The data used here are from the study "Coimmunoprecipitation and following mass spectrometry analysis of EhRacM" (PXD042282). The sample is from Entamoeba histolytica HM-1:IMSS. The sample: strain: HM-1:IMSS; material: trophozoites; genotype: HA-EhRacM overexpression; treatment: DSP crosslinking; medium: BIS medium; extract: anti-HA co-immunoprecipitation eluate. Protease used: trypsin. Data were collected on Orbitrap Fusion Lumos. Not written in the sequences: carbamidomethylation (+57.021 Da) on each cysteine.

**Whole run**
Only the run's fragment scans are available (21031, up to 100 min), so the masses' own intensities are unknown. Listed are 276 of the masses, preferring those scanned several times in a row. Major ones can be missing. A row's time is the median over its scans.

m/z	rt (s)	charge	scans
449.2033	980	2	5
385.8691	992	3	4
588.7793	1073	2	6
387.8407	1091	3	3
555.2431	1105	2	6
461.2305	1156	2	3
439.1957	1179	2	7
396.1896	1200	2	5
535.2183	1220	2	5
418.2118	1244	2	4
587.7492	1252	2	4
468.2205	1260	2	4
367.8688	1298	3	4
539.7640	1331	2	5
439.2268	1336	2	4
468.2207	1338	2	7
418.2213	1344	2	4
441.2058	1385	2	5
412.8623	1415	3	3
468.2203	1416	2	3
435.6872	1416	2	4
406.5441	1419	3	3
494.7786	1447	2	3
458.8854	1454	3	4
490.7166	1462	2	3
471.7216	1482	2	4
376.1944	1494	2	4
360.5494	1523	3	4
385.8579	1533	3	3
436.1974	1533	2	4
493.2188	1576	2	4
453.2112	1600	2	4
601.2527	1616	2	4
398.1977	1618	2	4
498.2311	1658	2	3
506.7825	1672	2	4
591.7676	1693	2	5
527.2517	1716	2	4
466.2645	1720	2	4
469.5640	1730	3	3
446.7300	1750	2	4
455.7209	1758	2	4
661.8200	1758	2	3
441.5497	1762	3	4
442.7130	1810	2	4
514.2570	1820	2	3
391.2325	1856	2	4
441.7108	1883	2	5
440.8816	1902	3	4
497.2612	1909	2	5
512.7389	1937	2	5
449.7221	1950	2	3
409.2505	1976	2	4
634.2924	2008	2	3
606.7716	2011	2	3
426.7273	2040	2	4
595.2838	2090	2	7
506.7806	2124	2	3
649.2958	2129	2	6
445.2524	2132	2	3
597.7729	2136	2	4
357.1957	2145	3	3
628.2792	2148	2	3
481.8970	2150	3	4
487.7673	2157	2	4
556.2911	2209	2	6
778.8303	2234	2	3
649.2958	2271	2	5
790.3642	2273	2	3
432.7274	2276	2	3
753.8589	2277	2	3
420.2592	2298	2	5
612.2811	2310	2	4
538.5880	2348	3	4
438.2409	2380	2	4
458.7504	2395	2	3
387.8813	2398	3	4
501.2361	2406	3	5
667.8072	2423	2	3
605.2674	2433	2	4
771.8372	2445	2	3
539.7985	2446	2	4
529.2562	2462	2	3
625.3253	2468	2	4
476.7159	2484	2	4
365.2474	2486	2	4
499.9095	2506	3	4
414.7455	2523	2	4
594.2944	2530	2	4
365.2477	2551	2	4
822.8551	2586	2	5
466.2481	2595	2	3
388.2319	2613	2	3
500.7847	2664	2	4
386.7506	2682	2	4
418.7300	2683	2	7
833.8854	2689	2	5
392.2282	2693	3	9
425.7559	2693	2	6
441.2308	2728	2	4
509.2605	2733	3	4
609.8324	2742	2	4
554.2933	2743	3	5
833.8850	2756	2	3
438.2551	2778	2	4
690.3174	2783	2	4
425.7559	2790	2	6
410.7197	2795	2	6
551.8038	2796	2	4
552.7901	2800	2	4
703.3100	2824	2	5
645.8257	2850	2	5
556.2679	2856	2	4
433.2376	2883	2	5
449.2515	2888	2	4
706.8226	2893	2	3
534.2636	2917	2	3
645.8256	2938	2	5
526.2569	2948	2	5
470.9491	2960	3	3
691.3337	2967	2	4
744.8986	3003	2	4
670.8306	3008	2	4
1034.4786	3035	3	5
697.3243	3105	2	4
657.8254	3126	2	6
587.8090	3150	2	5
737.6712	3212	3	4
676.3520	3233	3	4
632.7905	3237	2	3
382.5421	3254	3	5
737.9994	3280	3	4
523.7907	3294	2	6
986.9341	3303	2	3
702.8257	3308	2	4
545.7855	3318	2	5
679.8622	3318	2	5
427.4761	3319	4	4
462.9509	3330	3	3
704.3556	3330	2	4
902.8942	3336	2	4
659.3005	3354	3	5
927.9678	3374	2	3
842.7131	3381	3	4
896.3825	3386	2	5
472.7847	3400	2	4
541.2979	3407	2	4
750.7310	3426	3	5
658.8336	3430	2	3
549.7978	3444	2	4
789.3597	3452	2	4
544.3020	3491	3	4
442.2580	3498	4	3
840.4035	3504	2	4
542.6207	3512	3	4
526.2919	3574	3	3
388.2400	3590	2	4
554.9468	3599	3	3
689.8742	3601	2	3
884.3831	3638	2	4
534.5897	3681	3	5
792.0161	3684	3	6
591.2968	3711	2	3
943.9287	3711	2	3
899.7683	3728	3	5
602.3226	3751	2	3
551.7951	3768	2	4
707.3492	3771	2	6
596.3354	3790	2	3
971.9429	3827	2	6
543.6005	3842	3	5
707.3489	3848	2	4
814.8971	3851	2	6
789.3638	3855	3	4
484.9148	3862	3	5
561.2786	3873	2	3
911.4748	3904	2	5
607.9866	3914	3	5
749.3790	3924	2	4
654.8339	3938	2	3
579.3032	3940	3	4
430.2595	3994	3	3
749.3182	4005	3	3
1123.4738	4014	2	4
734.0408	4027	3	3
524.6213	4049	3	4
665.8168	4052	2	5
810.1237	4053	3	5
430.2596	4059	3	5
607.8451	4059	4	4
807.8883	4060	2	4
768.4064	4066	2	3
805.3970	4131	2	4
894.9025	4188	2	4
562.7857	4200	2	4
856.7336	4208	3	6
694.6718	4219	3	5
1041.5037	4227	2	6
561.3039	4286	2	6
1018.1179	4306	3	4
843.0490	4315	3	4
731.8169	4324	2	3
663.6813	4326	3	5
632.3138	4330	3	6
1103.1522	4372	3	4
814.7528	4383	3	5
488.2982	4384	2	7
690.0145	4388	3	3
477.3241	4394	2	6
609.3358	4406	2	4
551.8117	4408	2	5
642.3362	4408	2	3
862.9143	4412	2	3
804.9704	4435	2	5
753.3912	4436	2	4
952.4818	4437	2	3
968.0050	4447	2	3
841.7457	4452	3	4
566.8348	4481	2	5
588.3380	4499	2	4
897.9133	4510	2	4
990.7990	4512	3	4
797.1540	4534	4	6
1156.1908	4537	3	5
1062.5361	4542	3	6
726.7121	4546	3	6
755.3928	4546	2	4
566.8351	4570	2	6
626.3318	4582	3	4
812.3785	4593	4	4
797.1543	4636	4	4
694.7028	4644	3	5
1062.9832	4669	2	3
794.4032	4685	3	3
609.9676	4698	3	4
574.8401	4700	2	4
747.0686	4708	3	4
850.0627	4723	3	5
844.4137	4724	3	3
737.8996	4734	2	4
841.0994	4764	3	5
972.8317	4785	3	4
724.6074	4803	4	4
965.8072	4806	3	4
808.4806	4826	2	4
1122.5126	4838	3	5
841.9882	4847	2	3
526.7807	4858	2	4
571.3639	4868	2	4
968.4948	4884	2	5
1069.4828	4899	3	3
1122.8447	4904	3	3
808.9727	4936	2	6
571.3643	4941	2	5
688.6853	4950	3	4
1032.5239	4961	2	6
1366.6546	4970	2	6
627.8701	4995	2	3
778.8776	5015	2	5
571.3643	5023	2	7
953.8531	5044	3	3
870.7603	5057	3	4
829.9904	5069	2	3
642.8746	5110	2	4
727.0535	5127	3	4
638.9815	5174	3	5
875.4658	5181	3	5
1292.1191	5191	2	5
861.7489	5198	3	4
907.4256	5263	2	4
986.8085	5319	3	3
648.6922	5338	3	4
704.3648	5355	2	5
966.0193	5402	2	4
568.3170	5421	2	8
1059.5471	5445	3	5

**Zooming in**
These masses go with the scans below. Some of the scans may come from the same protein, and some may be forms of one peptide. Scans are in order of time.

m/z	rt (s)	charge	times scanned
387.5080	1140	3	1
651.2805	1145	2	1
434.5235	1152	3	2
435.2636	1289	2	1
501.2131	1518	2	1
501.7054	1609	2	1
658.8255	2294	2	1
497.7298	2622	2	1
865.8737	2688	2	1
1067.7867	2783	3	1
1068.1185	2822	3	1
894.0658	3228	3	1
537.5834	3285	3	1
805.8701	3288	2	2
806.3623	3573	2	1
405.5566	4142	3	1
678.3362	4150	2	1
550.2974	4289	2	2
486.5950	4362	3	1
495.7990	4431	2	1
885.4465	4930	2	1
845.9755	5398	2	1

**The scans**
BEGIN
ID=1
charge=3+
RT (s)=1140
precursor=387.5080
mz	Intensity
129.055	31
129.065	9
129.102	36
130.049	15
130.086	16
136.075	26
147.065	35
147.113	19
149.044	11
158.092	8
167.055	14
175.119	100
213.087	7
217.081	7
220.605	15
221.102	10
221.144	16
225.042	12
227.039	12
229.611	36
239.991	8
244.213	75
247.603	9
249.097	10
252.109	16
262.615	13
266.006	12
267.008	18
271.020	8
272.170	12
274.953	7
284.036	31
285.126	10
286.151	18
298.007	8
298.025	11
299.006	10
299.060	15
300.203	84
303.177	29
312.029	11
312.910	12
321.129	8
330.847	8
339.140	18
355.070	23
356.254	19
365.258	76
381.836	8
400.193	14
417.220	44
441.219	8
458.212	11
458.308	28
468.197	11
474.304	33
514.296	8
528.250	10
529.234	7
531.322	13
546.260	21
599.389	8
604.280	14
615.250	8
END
Interpreted peaks: y1-NH3 (158.092) | y1 (175.119) | b3 (252.109) | y2-NH3 (286.151) | y2 (303.177) | b4-H2O (321.129) | b4 (339.140) | precursor-NH3³⁺ (381.836) | y3-NH3 (400.193) | y3 (417.220) | b5-H2O (468.197) | y4-H2O (528.250) | y4-NH3 (529.234) | y4 (546.260) | b6 (615.250)
Best match: GGHSFEENQR
Posterior probability: 99%
From: AP-1 complex subunit gamma (EHI_118480, A0A8U0WP03)

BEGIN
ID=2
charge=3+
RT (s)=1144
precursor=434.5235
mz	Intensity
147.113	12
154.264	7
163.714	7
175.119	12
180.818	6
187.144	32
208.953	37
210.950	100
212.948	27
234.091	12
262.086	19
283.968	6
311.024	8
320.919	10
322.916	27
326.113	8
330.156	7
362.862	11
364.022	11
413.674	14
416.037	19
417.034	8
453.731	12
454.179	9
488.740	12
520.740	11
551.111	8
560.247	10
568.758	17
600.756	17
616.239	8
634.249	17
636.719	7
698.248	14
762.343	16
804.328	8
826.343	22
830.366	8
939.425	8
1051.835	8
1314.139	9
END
Interpreted peaks: y1 (147.113) | a2 (234.091) | b2 (262.086) | y6²⁺ (413.674) | y3 (454.179) | y8-CH4SO²⁺ (488.740) | y8²⁺ (520.740) | y9-CH4SO²⁺ (568.758) | y9²⁺ (600.756) | y5-CH4SO (634.249) | y5 (698.248) | y6-CH4SO (762.343) | y6 (826.343) | b7-H2O (830.366) | y7 (939.425)
Best match: TCTLKEDM(+15.99)CK
Posterior probability: 99%
From: EGF-like domain-containing protein (EHI_006980, A0A8U0WPN4)

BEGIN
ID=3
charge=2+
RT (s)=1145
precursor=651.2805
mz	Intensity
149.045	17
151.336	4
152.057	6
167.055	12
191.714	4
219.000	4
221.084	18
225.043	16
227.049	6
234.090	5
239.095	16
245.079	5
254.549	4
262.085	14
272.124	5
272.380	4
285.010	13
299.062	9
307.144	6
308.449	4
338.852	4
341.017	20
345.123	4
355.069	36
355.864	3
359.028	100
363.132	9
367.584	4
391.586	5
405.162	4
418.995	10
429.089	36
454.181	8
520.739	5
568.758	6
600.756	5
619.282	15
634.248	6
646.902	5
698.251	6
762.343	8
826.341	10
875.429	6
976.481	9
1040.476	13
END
Same neutral mass as scan 2, at another charge and at about the same time. Recurring here: that scan's b2, y3, y5, y6, y8²⁺ and y9²⁺.
Interpreted peaks: a2 (234.090) | b2 (262.085) | y2 (307.144) | b3-H2O (345.123) | b3 (363.132) | y6-NH3²⁺ (405.162) | y3 (454.181) | y8²⁺ (520.739) | y9-CH4SO²⁺ (568.758) | y9²⁺ (600.756) | precursor-CH4SO²⁺ (619.282) | y5-CH4SO (634.248) | y5 (698.251) | y6-CH4SO (762.343) | y6 (826.341) | y7-CH4SO (875.429) | y8-CH4SO (976.481) | y8 (1040.476)
Best match: TCTLKEDM(+15.99)CK
Posterior probability: 99%
From: EGF-like domain-containing protein (EHI_006980, A0A8U0WPN4)

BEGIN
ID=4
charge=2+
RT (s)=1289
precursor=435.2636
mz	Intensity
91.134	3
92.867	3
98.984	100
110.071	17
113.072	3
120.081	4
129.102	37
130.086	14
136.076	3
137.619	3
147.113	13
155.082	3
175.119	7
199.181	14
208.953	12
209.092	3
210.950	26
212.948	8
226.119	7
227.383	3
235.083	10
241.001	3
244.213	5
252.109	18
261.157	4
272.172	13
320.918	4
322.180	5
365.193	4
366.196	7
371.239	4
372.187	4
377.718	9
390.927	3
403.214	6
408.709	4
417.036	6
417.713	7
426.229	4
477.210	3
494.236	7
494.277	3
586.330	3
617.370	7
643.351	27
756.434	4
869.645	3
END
Interpreted peaks: y1 (175.119) | a2 (199.181) | y2 (272.172) | y6²⁺ (322.180) | y5 (586.330) | y6 (643.351) | y7 (756.434)
Best match: LIGGKEPR
Posterior probability: 99%
From: EGF-like domain-containing protein (EHI_006980, A0A8U0WPN4)

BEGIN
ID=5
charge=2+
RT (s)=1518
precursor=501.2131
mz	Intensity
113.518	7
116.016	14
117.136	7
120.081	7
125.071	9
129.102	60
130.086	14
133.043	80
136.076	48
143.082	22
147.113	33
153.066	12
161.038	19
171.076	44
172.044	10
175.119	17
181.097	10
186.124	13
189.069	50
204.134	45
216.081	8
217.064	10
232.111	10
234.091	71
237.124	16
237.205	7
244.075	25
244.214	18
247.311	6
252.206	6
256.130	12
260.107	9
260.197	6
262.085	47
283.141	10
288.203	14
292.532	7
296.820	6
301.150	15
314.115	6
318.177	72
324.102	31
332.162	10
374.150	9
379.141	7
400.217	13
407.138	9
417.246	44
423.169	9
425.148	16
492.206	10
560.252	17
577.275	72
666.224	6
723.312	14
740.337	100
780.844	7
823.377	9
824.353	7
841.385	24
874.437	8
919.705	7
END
Interpreted peaks: y1-H2O (129.102) | y1-NH3 (130.086) | a1 (133.043) | immonium Y (136.076) | y1 (147.113) | y2-H2O (186.124) | y2 (204.134) | internal CV-CO (232.111) | a2 (234.091) | b2-H2O (244.075) | internal CV (260.107) | b2 (262.085) | y3-NH3 (301.150) | y3 (318.177) | internal YC (324.102) | internal CVN (374.150) | y4-NH3 (400.217) | b3-H2O (407.138) | y4 (417.246) | internal YCV (423.169) | b3 (425.148) | precursor-H2O²⁺ (492.206) | y5-NH3 (560.252) | y5 (577.275) | y6-NH3 (723.312) | y6 (740.337) | y7-H2O (823.377) | y7-NH3 (824.353) | y7 (841.385)
Best match: CTYCVNGK
Posterior probability: 99%
From: EGF-like domain-containing protein (EHI_006980, A0A8U0WPN4)

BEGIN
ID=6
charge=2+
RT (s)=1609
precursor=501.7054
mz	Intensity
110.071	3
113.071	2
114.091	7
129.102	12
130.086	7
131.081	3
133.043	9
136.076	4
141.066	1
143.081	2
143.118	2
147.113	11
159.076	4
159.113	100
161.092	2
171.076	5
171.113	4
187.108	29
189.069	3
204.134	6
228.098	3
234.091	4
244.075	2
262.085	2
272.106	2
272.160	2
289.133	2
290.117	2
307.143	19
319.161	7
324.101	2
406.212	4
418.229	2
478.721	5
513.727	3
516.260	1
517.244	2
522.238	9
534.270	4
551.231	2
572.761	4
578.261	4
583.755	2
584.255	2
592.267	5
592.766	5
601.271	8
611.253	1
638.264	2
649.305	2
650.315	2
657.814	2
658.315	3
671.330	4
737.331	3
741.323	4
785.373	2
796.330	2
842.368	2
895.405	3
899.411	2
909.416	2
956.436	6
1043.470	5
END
Against scan 5, this peptide measures about 0.98 Da heavier. The peaks in common include that scan's b2, y1 and y2. Moved by the same mass: that scan's y3 to 319.161, y4 to 418.229, y5 to 578.261, y6 to 741.323, y7 to 842.368.
Interpreted peaks: y1-H2O (129.102) | y1-NH3 (130.086) | a1 (133.043) | immonium Y (136.076) | y1 (147.113) | y2-NH3 (187.108) | y2 (204.134) | a2 (234.091) | b2-H2O (244.075) | b2 (262.085) | y3 (319.161) | y4 (418.229) | y5 (578.261) | y6 (741.323) | y7 (842.368)
Best match: CTYCVN(+0.98)GK
Posterior probability: 99%
From: EGF-like domain-containing protein (EHI_006980, A0A8U0WPN4)

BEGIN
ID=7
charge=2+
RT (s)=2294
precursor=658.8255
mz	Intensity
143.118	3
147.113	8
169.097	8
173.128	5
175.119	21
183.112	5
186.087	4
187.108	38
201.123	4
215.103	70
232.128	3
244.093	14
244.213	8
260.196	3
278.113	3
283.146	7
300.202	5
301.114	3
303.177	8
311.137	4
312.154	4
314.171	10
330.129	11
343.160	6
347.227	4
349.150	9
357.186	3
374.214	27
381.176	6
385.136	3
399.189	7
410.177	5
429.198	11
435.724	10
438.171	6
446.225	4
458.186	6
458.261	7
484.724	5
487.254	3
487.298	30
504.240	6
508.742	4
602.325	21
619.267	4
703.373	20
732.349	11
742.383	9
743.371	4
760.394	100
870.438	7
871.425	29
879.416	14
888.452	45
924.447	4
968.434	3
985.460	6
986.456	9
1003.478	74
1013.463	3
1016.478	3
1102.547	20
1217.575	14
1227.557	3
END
Interpreted peaks: y1 (175.119) | internal QG (186.087) | a2 (187.108) | b2 (215.103) | internal DQ (244.093) | y2 (303.177) | b3 (314.171) | internal DVD (330.129) | internal VDQ (343.160) | y3-NH3 (357.186) | y3 (374.214) | b4 (429.198) | y8-H2O²⁺ (435.724) | internal DVDQ (458.186) | y4 (487.298) | y5 (602.325) | y6 (703.373) | y7-H2O (742.383) | y7-NH3 (743.371) | y7 (760.394) | y8-H2O (870.438) | y8-NH3 (871.425) | y8 (888.452) | y9-H2O (985.460) | y9-NH3 (986.456) | y9 (1003.478) | y10 (1102.547) | y11 (1217.575)
Best match: VDVDQGTDIAQR
Posterior probability: 99%
From: Thioredoxin, putative (EHI_042900, C4M658)
Probably co-isolated: GGGEHFIDEAER [z=2] - b4 (301.114) | b5 (438.171) | y4 (504.240) | y5 (619.267) | y6 (732.349) | y7 (879.416) | y8 (1016.478)

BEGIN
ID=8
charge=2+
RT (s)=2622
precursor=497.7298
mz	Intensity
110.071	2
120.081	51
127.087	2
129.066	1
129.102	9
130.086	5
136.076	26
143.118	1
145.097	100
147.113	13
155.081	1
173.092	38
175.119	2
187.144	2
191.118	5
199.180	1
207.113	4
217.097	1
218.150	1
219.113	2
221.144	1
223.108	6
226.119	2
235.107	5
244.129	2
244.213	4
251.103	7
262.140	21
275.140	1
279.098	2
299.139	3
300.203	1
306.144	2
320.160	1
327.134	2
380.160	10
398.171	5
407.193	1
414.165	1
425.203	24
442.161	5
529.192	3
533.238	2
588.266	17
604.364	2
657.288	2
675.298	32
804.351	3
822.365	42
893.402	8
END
Interpreted peaks: immonium F (120.081) | y1-H2O (129.102) | y1-NH3 (130.086) | immonium Y (136.076) | a2 (145.097) | y1 (147.113) | b2-H2O (155.081) | b2 (173.092) | internal AF-CO (191.118) | internal FS-CO (207.113) | internal FS-H2O (217.097) | internal AF (219.113) | internal SY-CO (223.108) | internal FS (235.107) | y2-H2O (244.129) | internal SY (251.103) | y2 (262.140) | internal YD (279.098) | internal YY-CO (299.139) | internal AFS (306.144) | b3 (320.160) | internal YY (327.134) | internal FSY-H2O (380.160) | internal FSY (398.171) | b4 (407.193) | internal SYY (414.165) | y3 (425.203) | internal YYD (442.161) | internal SYYD (529.192) | y4 (588.266) | y5-H2O (657.288) | y5 (675.298) | y6-H2O (804.351) | y6 (822.365) | y7 (893.402)
Best match: TAFSYYDK
Posterior probability: 99%
From: EGF-like domain-containing protein (EHI_006980, A0A8U0WPN4)

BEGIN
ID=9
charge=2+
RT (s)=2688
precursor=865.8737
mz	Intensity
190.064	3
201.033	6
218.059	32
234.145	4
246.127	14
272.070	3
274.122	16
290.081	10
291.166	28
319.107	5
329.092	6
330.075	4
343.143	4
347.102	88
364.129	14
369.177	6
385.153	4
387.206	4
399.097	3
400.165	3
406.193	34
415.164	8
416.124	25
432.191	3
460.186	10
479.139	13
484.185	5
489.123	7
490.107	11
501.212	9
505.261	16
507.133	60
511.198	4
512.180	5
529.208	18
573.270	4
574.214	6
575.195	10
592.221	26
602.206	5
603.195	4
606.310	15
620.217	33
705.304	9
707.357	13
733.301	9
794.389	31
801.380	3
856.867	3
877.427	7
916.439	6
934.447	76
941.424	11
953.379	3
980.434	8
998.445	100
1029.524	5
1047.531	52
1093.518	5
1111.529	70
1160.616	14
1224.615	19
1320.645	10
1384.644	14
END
Interpreted peaks: a2 (190.064) | b2 (218.059) | y2 (234.145) | internal CI-CO (246.127) | internal EC-H2O (272.070) | internal CI (274.122) | internal EC (290.081) | y3 (291.166) | a3 (319.107) | b3-H2O (329.092) | b3 (347.102) | internal CII (387.206) | y4 (406.193) | internal GECI (460.186) | a4 (479.139) | b4-H2O (489.123) | y5 (505.261) | b4 (507.133) | a5 (592.221) | b5-H2O (602.206) | y6 (606.310) | b5 (620.217) | a6 (705.304) | y7 (707.357) | b6 (733.301) | y8 (794.389) | precursor-H2O²⁺ (856.867) | y9-CH4SO (877.427) | y10-CH4SO (934.447) | y9 (941.424) | y10-H2O (980.434) | y10 (998.445) | y11-CH4SO (1047.531) | y11-H2O (1093.518) | y11 (1111.529) | y12-CH4SO (1160.616) | y12 (1224.615) | y13-CH4SO (1320.645) | y13 (1384.644)
Best match: CGECIIGM(+15.99)STTVDGSK
Posterior probability: 99%
From: EGF-like domain-containing protein (EHI_006980, A0A8U0WPN4)

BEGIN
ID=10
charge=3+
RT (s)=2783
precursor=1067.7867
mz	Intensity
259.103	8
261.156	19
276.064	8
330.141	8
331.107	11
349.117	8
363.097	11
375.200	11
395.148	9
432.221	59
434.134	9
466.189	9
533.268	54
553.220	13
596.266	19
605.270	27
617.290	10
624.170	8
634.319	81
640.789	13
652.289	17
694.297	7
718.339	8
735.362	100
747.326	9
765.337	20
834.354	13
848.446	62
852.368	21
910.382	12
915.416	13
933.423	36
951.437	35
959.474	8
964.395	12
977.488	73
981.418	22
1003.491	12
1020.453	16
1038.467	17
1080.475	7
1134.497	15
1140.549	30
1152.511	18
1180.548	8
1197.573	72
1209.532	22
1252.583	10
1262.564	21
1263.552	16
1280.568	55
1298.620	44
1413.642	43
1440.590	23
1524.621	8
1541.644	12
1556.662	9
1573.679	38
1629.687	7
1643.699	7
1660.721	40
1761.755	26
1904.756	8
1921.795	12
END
Interpreted peaks: internal SNG (259.103) | y2 (261.156) | internal CD (276.064) | internal SNGA (330.141) | internal CTS-H2O (331.107) | internal CTS (349.117) | internal SCD (363.097) | y3 (375.200) | internal PHC (395.148) | y4 (432.221) | internal CDTG (434.134) | internal PHCA (466.189) | y5 (533.268) | internal PHCAS (553.220) | b12-H2O²⁺ (596.266) | b12²⁺ (605.270) | y6-NH3 (617.290) | y6 (634.319) | b13²⁺ (640.789) | internal PHCASV (652.289) | b6 (694.297) | y7-NH3 (718.339) | y7 (735.362) | b7-H2O (747.326) | b7 (765.337) | b8-H2O (834.354) | y8 (848.446) | b8 (852.368) | b9-H2O (933.423) | b9 (951.437) | y9-H2O (959.474) | y9 (977.488) | b10-H2O (1020.453) | b10 (1038.467) | b11-H2O (1134.497) | y10 (1140.549) | b11 (1152.511) | y11-NH3 (1180.548) | y11 (1197.573) | b12 (1209.532) | b13-H2O (1262.564) | b13-NH3 (1263.552) | b13 (1280.568) | y12 (1298.620) | y13 (1413.642) | b14 (1440.590) | b15-NH3 (1524.621) | b15 (1541.644) | y14-NH3 (1556.662) | y14 (1573.679) | y15-NH3 (1643.699) | y15 (1660.721) | y16 (1761.755) | y17-NH3 (1904.756) | y17 (1921.795)
Best match: EAVPHCASVSNGACTSCDTGYELTTTGNNK
Posterior probability: 99%
From: EGF-like domain-containing protein (EHI_006980, A0A8U0WPN4)

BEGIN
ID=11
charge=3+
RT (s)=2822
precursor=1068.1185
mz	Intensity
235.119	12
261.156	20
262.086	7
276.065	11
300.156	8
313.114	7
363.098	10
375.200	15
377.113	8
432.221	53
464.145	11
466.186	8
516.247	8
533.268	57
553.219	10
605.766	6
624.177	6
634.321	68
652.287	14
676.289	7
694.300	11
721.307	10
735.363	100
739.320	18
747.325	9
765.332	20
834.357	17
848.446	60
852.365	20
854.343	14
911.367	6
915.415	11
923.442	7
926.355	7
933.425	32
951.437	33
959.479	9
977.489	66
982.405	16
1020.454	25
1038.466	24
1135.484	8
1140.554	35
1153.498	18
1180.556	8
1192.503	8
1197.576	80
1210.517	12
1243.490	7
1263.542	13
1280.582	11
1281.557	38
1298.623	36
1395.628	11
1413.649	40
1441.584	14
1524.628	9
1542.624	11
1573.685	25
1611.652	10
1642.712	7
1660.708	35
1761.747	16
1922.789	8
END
Against scan 10, the neutral mass is about 1.00 Da heavier. The peaks in common include scan 10's y9, y10, y11, y12, y13, y14, y15 and y16. Moved by the same mass, divided by the ion's charge: that scan's b11 to 1153.498, b12 to 1210.517, b12²⁺ to 605.766, b13 to 1281.557, b14 to 1441.584.
Interpreted peaks: internal PH (235.119) | y2 (261.156) | internal CT (262.086) | internal CD (276.065) | b3 (300.156) | internal SCD (363.098) | y3 (375.200) | internal CDT (377.113) | y4 (432.221) | internal TSCD (464.145) | internal PHCA (466.186) | y5 (533.268) | internal PHCAS (553.219) | b12²⁺ (605.766) | y6 (634.321) | internal PHCASV (652.287) | b6-H2O (676.289) | b6 (694.300) | y7 (735.363) | b7-H2O (747.325) | b7 (765.332) | b8-H2O (834.357) | y8 (848.446) | b8 (852.365) | a9 (923.442) | b9-H2O (933.425) | b9 (951.437) | y9-H2O (959.479) | y9 (977.489) | b10-H2O (1020.454) | b10 (1038.466) | b11-H2O (1135.484) | y10 (1140.554) | b11 (1153.498) | y11-NH3 (1180.556) | b12-H2O (1192.503) | y11 (1197.576) | b12 (1210.517) | b13-H2O (1263.542) | b13 (1281.557) | y12 (1298.623) | y13-H2O (1395.628) | y13 (1413.649) | b14 (1441.584) | b15-H2O (1524.628) | b15 (1542.624) | y14 (1573.685) | b16-H2O (1611.652) | y15-H2O (1642.712) | y15 (1660.708) | y16 (1761.747)
Best match: EAVPHCASVSN(+0.98)GACTSCDTGYELTTTGNNK
Posterior probability: 99%
From: EGF-like domain-containing protein (EHI_006980, A0A8U0WPN4)

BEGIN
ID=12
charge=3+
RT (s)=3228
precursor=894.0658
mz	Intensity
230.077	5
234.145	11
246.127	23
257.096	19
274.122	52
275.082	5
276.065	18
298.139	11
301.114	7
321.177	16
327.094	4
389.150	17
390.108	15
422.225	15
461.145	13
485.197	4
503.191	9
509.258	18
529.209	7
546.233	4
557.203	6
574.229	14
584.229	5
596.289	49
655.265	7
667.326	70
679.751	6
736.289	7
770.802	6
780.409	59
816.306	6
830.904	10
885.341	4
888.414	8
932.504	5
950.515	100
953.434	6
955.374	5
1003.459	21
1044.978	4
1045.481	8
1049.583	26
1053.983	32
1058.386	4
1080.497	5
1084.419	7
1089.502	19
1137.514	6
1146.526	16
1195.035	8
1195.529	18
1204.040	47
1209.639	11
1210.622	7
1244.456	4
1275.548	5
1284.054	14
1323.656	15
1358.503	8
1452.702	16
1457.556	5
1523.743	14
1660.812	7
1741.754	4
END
Interpreted peaks: internal DN (230.077) | y2 (234.145) | a2 (246.127) | b2 (274.122) | internal NC (275.082) | internal CD (276.065) | internal DNA (301.114) | y3 (321.177) | b3 (389.150) | internal CDN (390.108) | y4 (422.225) | internal CDNA (461.145) | b4 (503.191) | y5 (509.258) | a5 (546.233) | b5-NH3 (557.203) | b5 (574.229) | y6 (596.289) | y7 (667.326) | b13²⁺ (736.289) | y8 (780.409) | b14²⁺ (816.306) | y16²⁺ (830.904) | b16-H2O²⁺ (885.341) | y17²⁺ (888.414) | y10-H2O (932.504) | y10 (950.515) | y19²⁺ (1003.459) | y20-H2O²⁺ (1044.978) | y20-NH3²⁺ (1045.481) | y11 (1049.583) | y20²⁺ (1053.983) | y21-H2O²⁺ (1080.497) | y21²⁺ (1089.502) | y22-H2O²⁺ (1137.514) | y22²⁺ (1146.526) | y23-H2O²⁺ (1195.035) | y23-NH3²⁺ (1195.529) | y23²⁺ (1204.040) | y24-NH3²⁺ (1275.548) | y24²⁺ (1284.054) | y13 (1323.656) | y14 (1452.702) | y15 (1523.743)
Best match: LCDNATTEDHAENCVGLLASSTSSK
Posterior probability: 99%
From: EGF-like domain-containing protein (EHI_006980, A0A8U0WPN4)

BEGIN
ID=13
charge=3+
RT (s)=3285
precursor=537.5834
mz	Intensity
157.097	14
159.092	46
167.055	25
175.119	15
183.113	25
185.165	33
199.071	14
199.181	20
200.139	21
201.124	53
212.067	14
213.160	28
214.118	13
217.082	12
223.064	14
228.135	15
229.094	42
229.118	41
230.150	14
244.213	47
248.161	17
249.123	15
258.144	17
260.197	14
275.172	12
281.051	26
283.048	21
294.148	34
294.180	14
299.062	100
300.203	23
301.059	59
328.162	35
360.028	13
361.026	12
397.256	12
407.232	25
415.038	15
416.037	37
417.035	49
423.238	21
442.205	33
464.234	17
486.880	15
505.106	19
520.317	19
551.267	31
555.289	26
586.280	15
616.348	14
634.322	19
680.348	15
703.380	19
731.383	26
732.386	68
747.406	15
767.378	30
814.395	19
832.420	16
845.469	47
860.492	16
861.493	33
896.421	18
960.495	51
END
Interpreted peaks: b2-NH3 (212.067) | b2 (229.094) | y2-CH4SO (230.150) | y2 (294.148) | b3 (328.162) | y3 (407.232) | b4 (442.205) | y4 (520.317) | b5 (555.289) | y5-CH4SO (616.348) | y5 (680.348) | y6-CH4SO (703.380) | y6 (767.378) | y7-CH4SO (832.420) | y7 (896.421)
Best match: NNVNICESCLLM(+15.99)K
Posterior probability: 99%
From: EGF-like domain-containing protein (EHI_006980, A0A8U0WPN4)

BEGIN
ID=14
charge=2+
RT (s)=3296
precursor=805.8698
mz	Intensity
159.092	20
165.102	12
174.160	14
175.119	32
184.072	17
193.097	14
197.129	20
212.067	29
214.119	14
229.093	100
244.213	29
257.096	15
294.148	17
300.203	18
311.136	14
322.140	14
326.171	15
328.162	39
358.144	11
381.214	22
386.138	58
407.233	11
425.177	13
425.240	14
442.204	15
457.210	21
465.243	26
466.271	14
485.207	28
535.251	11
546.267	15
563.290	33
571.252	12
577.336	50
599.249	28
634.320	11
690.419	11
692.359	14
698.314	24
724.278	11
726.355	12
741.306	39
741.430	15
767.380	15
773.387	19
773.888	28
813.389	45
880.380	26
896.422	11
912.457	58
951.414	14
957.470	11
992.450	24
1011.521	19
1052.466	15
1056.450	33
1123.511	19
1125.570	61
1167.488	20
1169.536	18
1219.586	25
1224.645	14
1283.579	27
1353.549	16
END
Same neutral mass as scan 13, at another charge and at about the same time. The peaks in common include that scan's b2, b3, b4, y2, y3, y6 and y7.
Interpreted peaks: b2-NH3 (212.067) | b2 (229.093) | y2 (294.148) | b3-NH3 (311.136) | b3 (328.162) | y3 (407.233) | b4-NH3 (425.177) | b4 (442.204) | y6 (767.380) | y7 (896.422) | y8-CH4SO (992.450) | y8 (1056.450) | y9 (1169.536) | y10-CH4SO (1219.586) | y10 (1283.579)
Best match: NNVNICESCLLM(+15.99)K
Posterior probability: 99%
From: EGF-like domain-containing protein (EHI_006980, A0A8U0WPN4)

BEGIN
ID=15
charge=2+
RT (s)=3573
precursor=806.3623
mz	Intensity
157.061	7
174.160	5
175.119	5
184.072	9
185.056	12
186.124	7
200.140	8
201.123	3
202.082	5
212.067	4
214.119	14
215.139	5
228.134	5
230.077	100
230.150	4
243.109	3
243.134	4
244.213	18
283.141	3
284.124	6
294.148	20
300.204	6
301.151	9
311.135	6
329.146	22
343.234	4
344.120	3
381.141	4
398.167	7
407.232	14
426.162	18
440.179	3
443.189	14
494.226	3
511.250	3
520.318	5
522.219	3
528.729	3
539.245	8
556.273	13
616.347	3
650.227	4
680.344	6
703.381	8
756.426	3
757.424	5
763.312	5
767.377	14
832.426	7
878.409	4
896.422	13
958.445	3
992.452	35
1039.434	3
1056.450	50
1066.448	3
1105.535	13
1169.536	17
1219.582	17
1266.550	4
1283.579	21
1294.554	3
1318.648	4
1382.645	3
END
Against scan 13, the neutral mass is about 0.98 Da heavier. The peaks in common include scan 13's y2, y3, y4, y5, y6 and y7. Shifted by that mass: scan 13's b2 to 230.077, b3 to 329.146, b4 to 443.189, b5 to 556.273.
Interpreted peaks: internal VN-CO (186.124) | internal NI-CO (200.140) | a2 (202.082) | b2-H2O (212.067) | internal VN (214.119) | internal NI (228.134) | b2 (230.077) | y2-CH4SO (230.150) | y2 (294.148) | a3 (301.151) | b3-H2O (311.135) | b3 (329.146) | y3-CH4SO (343.234) | y3 (407.232) | b4-NH3 (426.162) | b4 (443.189) | y4 (520.318) | y8²⁺ (528.729) | b5-NH3 (539.245) | b5 (556.273) | y5-CH4SO (616.347) | y5 (680.344) | y6-CH4SO (703.381) | y6 (767.377) | y7-CH4SO (832.426) | y7-H2O (878.409) | y7 (896.422) | y8-CH4SO (992.452) | y8-NH3 (1039.434) | y8 (1056.450) | y9-CH4SO (1105.535) | y9 (1169.536) | y10-CH4SO (1219.582) | y10-NH3 (1266.550) | y10 (1283.579) | y11-CH4SO (1318.648) | y11 (1382.645)
Best match: NN(+0.98)VNICESCLLM(+15.99)K
Posterior probability: 55%
Close rivals: N(+0.98)NVNICESCLLM(+15.99)K - 45%
The peaks do not settle the modification site.
From: EGF-like domain-containing protein (EHI_006980, A0A8U0WPN4)

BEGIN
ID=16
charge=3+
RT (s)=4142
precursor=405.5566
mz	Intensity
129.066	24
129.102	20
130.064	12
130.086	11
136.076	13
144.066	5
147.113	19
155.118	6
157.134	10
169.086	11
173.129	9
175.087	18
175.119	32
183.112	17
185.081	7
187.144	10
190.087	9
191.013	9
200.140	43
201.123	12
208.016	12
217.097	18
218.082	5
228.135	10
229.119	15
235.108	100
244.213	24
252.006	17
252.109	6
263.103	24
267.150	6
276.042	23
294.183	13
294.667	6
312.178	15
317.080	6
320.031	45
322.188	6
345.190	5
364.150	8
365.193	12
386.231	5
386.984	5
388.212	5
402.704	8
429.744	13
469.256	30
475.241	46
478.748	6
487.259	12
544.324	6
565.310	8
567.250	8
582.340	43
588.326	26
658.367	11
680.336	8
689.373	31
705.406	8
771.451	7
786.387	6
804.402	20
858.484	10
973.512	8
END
Interpreted peaks: b2 (129.066) | y1-H2O (129.102) | y1-NH3 (130.086) | y1 (147.113) | y2 (294.183) | y6²⁺ (386.231) | y7²⁺ (429.744) | y8-NH3²⁺ (478.748) | y8²⁺ (487.259) | y4 (544.324) | y5 (658.367) | y6 (771.451) | y7 (858.484) | y8 (973.512)
Best match: GALDSLNHLFK
Posterior probability: 90%
From: HEAT repeat-containing protein 1 (EHI_198890, C4LWT5)
Probably co-isolated: DFFDTLYHR [z=3] - y1 (175.119) | b2 (263.103) | y2 (312.178) | y3 (475.241) | y4 (588.326) | y5 (689.373) | y6 (804.402)

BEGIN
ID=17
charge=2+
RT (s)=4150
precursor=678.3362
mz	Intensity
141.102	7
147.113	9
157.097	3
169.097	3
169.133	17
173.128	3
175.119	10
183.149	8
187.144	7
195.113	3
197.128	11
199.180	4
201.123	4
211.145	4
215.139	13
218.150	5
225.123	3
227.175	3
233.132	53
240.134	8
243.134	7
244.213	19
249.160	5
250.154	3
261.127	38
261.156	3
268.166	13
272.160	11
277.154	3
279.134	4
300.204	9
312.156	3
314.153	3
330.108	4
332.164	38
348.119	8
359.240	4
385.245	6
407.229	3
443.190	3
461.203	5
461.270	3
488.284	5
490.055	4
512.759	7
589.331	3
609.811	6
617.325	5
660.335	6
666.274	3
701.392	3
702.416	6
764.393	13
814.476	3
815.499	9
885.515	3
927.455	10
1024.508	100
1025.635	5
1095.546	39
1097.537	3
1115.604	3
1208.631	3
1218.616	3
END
Interpreted peaks: internal AP-CO (141.102) | internal AP (169.097) | y1 (175.119) | b2-CH4SO (197.128) | internal EL-CO (215.139) | internal EL-H2O (225.123) | a2 (233.132) | internal EL (243.134) | b2 (261.127) | b3-CH4SO (268.166) | b3-H2O (314.153) | b3 (332.164) | y3 (359.240) | y4 (488.284) | y8²⁺ (512.759) | y5 (617.325) | internal PYFEE (666.274) | y6 (764.393) | y7 (927.455) | y8 (1024.508) | y9 (1095.546) | y10 (1208.631)
Best match: M(+15.99)IAPYFEELAR
Posterior probability: 99%
From: Thioredoxin, putative (EHI_042900, C4M658)

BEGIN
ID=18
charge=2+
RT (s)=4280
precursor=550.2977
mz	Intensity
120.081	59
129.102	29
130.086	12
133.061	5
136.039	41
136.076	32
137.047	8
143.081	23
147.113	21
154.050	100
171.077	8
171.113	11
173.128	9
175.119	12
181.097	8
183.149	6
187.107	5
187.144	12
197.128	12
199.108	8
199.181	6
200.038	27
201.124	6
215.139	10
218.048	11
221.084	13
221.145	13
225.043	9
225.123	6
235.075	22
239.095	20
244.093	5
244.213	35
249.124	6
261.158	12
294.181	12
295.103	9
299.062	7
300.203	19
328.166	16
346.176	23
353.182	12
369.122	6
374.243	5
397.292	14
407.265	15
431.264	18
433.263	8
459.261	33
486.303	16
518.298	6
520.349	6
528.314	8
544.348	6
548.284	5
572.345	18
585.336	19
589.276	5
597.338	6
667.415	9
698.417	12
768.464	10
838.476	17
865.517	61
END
Interpreted peaks: immonium F (120.081) | y1-H2O (129.102) | y1-NH3 (130.086) | y1 (147.113) | b2-CH4SO (171.077) | b2 (235.075) | y2 (294.181) | internal PTF-H2O (328.166) | internal PTF (346.176) | internal FIL (374.243) | y3 (407.265) | y7²⁺ (433.263) | internal PTFI (459.261) | precursor-CH4SO²⁺ (518.298) | y4 (520.349) | internal PTFIL (572.345) | y5 (667.415) | y6 (768.464) | y7 (865.517)
Best match: SM(+15.99)PTFILFK
Posterior probability: 99%
From: Thioredoxin, putative (EHI_042900, C4M658)

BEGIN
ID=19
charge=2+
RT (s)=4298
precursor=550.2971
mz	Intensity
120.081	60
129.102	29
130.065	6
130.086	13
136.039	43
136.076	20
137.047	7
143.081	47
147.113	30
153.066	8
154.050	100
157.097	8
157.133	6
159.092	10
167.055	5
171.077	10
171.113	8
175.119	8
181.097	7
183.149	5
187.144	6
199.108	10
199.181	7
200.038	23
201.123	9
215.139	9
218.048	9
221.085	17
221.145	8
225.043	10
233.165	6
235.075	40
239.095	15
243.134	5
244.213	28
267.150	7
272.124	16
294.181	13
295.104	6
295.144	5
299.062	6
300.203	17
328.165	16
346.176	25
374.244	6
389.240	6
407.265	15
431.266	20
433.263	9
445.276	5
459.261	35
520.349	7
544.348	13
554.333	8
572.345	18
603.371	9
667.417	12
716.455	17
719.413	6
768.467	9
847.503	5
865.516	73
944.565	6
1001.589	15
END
Same precursor as scan 18 and at about the same time. Recurring here: that scan's y1, y2, y3, y4, y5, y6, y7 and y7²⁺.
Interpreted peaks: immonium F (120.081) | y1-H2O (129.102) | y1-NH3 (130.086) | y1 (147.113) | b2-CH4SO (171.077) | b2 (235.075) | y2 (294.181) | internal PTF-H2O (328.165) | internal PTF (346.176) | internal FIL (374.244) | y3 (407.265) | y7²⁺ (433.263) | internal PTFI (459.261) | y4 (520.349) | internal PTFIL (572.345) | y5 (667.417) | internal PTFILF (719.413) | y6 (768.467) | y7-H2O (847.503) | y7 (865.516)
Best match: SM(+15.99)PTFILFK
Posterior probability: 99%
From: Thioredoxin, putative (EHI_042900, C4M658)
Probably co-isolated: VGDIITILEK [z=2] - b2 (157.097) | b3 (272.124) | y3 (389.240) | y5 (603.371) | y6 (716.455) | y8 (944.565) | y9 (1001.589)

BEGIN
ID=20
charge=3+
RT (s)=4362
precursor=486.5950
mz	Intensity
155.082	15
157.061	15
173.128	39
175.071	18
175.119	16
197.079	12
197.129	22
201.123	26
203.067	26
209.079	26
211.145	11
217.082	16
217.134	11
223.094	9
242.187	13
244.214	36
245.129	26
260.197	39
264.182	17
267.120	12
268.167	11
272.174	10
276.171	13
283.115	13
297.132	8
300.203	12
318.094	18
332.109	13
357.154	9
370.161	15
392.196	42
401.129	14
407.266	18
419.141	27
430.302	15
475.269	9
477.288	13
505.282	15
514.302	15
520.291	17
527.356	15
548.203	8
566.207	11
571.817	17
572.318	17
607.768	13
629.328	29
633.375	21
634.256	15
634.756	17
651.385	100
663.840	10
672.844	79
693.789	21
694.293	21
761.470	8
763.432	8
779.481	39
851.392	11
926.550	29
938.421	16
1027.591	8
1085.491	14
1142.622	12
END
Interpreted peaks: a2 (173.128) | b2 (201.123) | y2-H2O (242.187) | y2 (260.197) | internal SDD (318.094) | internal DDT (332.109) | internal PFF (392.196) | y3 (407.266) | internal SDDT (419.141) | internal PFFL (505.282) | y8²⁺ (514.302) | internal FKPF (520.291) | y9²⁺ (571.817) | y9²⁺ iso1 (572.318) | y10²⁺ (629.328) | y5 (651.385) | y11-H2O²⁺ (663.840) | y11²⁺ (672.844) | y6 (779.481) | y7 (926.550) | y8 (1027.591) | y9 (1142.622)
Best match: LSDDTFKPFFLK
Posterior probability: 99%
From: HEAT repeat-containing protein 1 (EHI_198890, C4LWT5)

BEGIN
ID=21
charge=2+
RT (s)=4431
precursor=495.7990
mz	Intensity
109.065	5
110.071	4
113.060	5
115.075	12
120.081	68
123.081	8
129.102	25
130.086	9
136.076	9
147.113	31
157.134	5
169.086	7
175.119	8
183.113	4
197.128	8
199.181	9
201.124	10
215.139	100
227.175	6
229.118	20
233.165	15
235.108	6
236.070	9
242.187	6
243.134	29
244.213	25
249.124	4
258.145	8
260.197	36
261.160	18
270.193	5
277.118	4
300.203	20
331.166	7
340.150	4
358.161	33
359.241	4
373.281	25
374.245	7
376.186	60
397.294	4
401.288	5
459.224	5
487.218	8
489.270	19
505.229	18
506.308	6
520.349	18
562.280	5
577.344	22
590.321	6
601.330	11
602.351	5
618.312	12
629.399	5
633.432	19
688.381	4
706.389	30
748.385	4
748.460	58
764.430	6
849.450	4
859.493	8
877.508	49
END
Interpreted peaks: immonium F (120.081) | y1-H2O (129.102) | y1-NH3 (130.086) | y1 (147.113) | internal IL-CO (199.181) | internal DL-CO (201.124) | a2 (215.139) | internal IL (227.175) | internal DL (229.118) | internal LF-CO (233.165) | y2-H2O (242.187) | b2 (243.134) | y2 (260.197) | internal LF (261.160) | b3-H2O (340.150) | b3 (358.161) | y3 (373.281) | internal LFI (374.245) | internal DLF (376.186) | internal DLFI (489.270) | internal EDLF (505.229) | y4 (520.349) | a5 (590.321) | b5 (618.312) | y5 (633.432) | y6 (748.460) | y7-H2O (859.493) | y7 (877.508)
Best match: LEDLFILK
Posterior probability: 99%
From: HEAT repeat-containing protein 1 (EHI_198890, C4LWT5)
Probably co-isolated: GDLEAFLAR [z=2] - y1 (175.119) | y3 (359.241) | y4 (506.308) | y5 (577.344) | y6 (706.389)

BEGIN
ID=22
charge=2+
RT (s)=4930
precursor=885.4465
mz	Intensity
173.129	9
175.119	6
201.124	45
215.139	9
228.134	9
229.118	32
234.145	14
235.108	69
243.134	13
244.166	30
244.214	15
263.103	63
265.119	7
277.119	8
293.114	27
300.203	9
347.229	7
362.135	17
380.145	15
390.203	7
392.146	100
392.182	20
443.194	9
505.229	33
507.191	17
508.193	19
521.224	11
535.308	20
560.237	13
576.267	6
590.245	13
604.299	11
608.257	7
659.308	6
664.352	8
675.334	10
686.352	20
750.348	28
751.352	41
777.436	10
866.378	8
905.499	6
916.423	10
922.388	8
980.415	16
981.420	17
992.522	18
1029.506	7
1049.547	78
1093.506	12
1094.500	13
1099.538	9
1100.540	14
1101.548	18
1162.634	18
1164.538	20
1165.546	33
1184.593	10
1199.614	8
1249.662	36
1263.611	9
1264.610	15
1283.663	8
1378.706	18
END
Interpreted peaks: a2 (201.124) | b2 (229.118) | y2 (234.145) | y3 (347.229) | internal YES-H2O (362.135) | internal YES (380.145) | b3 (392.182) | b4 (521.224) | y5 (535.308) | b5-H2O (590.245) | b5 (608.257) | y6 (664.352) | y7 (777.436) | y8 (905.499) | y9 (992.522) | y10 (1049.547) | y11 (1162.634) | y12 (1249.662) | y13 (1378.706)
Best match: DIYESIGSQLESTLSK
Posterior probability: 99%
From: HEAT repeat-containing protein 1 (EHI_198890, C4LWT5)
Probably co-isolated: DFELVAINDPFM(+15.99)DPK [z=2] - y2 (244.166) | b2 (263.103) | b3 (392.146) | b4 (505.229) | b5 (604.299) | b6 (675.334) | y6 (750.348)

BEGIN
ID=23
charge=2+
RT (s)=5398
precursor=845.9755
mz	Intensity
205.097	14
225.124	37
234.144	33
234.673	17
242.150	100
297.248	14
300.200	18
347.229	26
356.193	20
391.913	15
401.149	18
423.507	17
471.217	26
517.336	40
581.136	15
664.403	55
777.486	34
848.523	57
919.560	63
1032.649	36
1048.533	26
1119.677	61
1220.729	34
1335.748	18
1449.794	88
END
Interpreted peaks: internal FG (205.097) | b2-NH3 (225.124) | y2 (234.144) | b2 (242.150) | y3 (347.229) | b3 (356.193) | b4 (471.217) | y5 (517.336) | y6 (664.403) | y7 (777.486) | y8 (848.523) | y9 (919.560) | y10 (1032.649) | y11 (1119.677) | y12 (1220.729) | y13 (1335.748) | y14 (1449.794)
Best match: LQNDTSLAALFGLLSK
Posterior probability: 99%
From: HEAT repeat-containing protein 1 (EHI_198890, C4LWT5)

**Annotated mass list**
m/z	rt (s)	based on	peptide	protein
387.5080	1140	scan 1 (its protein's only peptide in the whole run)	GGHSFEENQR	AP-1 complex subunit gamma (A0A8U0WP03) (rests on one peptide)
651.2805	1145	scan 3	TCTLKEDM(+15.99)CK	EGF-like domain-containing protein (A0A8U0WPN4)
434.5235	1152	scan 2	TCTLKEDM(+15.99)CK	EGF-like domain-containing protein (A0A8U0WPN4)
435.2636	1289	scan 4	LIGGKEPR	EGF-like domain-containing protein (A0A8U0WPN4)
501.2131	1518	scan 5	CTYCVNGK	EGF-like domain-containing protein (A0A8U0WPN4)
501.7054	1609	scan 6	CTYCVN(+0.98)GK	EGF-like domain-containing protein (A0A8U0WPN4)
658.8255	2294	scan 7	VDVDQGTDIAQR	Thioredoxin, putative (C4M658)
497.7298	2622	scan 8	TAFSYYDK	EGF-like domain-containing protein (A0A8U0WPN4)
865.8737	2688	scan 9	CGECIIGM(+15.99)STTVDGSK	EGF-like domain-containing protein (A0A8U0WPN4)
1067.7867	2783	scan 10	EAVPHCASVSNGACTSCDTGYELTTTGNNK	EGF-like domain-containing protein (A0A8U0WPN4)
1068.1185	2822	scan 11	EAVPHCASVSN(+0.98)GACTSCDTGYELTTTGNNK	EGF-like domain-containing protein (A0A8U0WPN4)
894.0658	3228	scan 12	LCDNATTEDHAENCVGLLASSTSSK	EGF-like domain-containing protein (A0A8U0WPN4)
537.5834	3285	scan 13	NNVNICESCLLM(+15.99)K	EGF-like domain-containing protein (A0A8U0WPN4)
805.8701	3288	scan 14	NNVNICESCLLM(+15.99)K	EGF-like domain-containing protein (A0A8U0WPN4)
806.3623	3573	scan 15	NN(+0.98)VNICESCLLM(+15.99)K (site uncertain)	EGF-like domain-containing protein (A0A8U0WPN4)
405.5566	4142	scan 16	GALDSLNHLFK	HEAT repeat-containing protein 1 (C4LWT5)
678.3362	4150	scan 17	M(+15.99)IAPYFEELAR	Thioredoxin, putative (C4M658)
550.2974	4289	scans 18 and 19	SM(+15.99)PTFILFK	Thioredoxin, putative (C4M658)
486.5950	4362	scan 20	LSDDTFKPFFLK	HEAT repeat-containing protein 1 (C4LWT5)
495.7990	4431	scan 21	LEDLFILK	HEAT repeat-containing protein 1 (C4LWT5)
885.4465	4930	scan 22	DIYESIGSQLESTLSK	HEAT repeat-containing protein 1 (C4LWT5)
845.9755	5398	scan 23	LQNDTSLAALFGLLSK	HEAT repeat-containing protein 1 (C4LWT5)

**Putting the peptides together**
- Scans 2, 3, 4, 5, 6, 8, 9, 10, 11, 12, 13, 14 and 15: 8 peptides of EGF-like domain-containing protein (EHI_006980, A0A8U0WPN4). These scans cover residues 20-75, 83-90, 107-119 and 123-163 of its 1101 residues.
- Scans 7, 17, 18 and 19: 3 peptides of Thioredoxin, putative (EHI_042900, C4M658). These scans cover residues 36-46, 56-67 and 72-80 of its 144 residues.
- Scans 16, 20, 21, 22 and 23: 5 peptides of HEAT repeat-containing protein 1 (EHI_198890, C4LWT5). These scans cover residues 40-50, 574-597, 1680-1695 and 1749-1760 of its 2005 residues.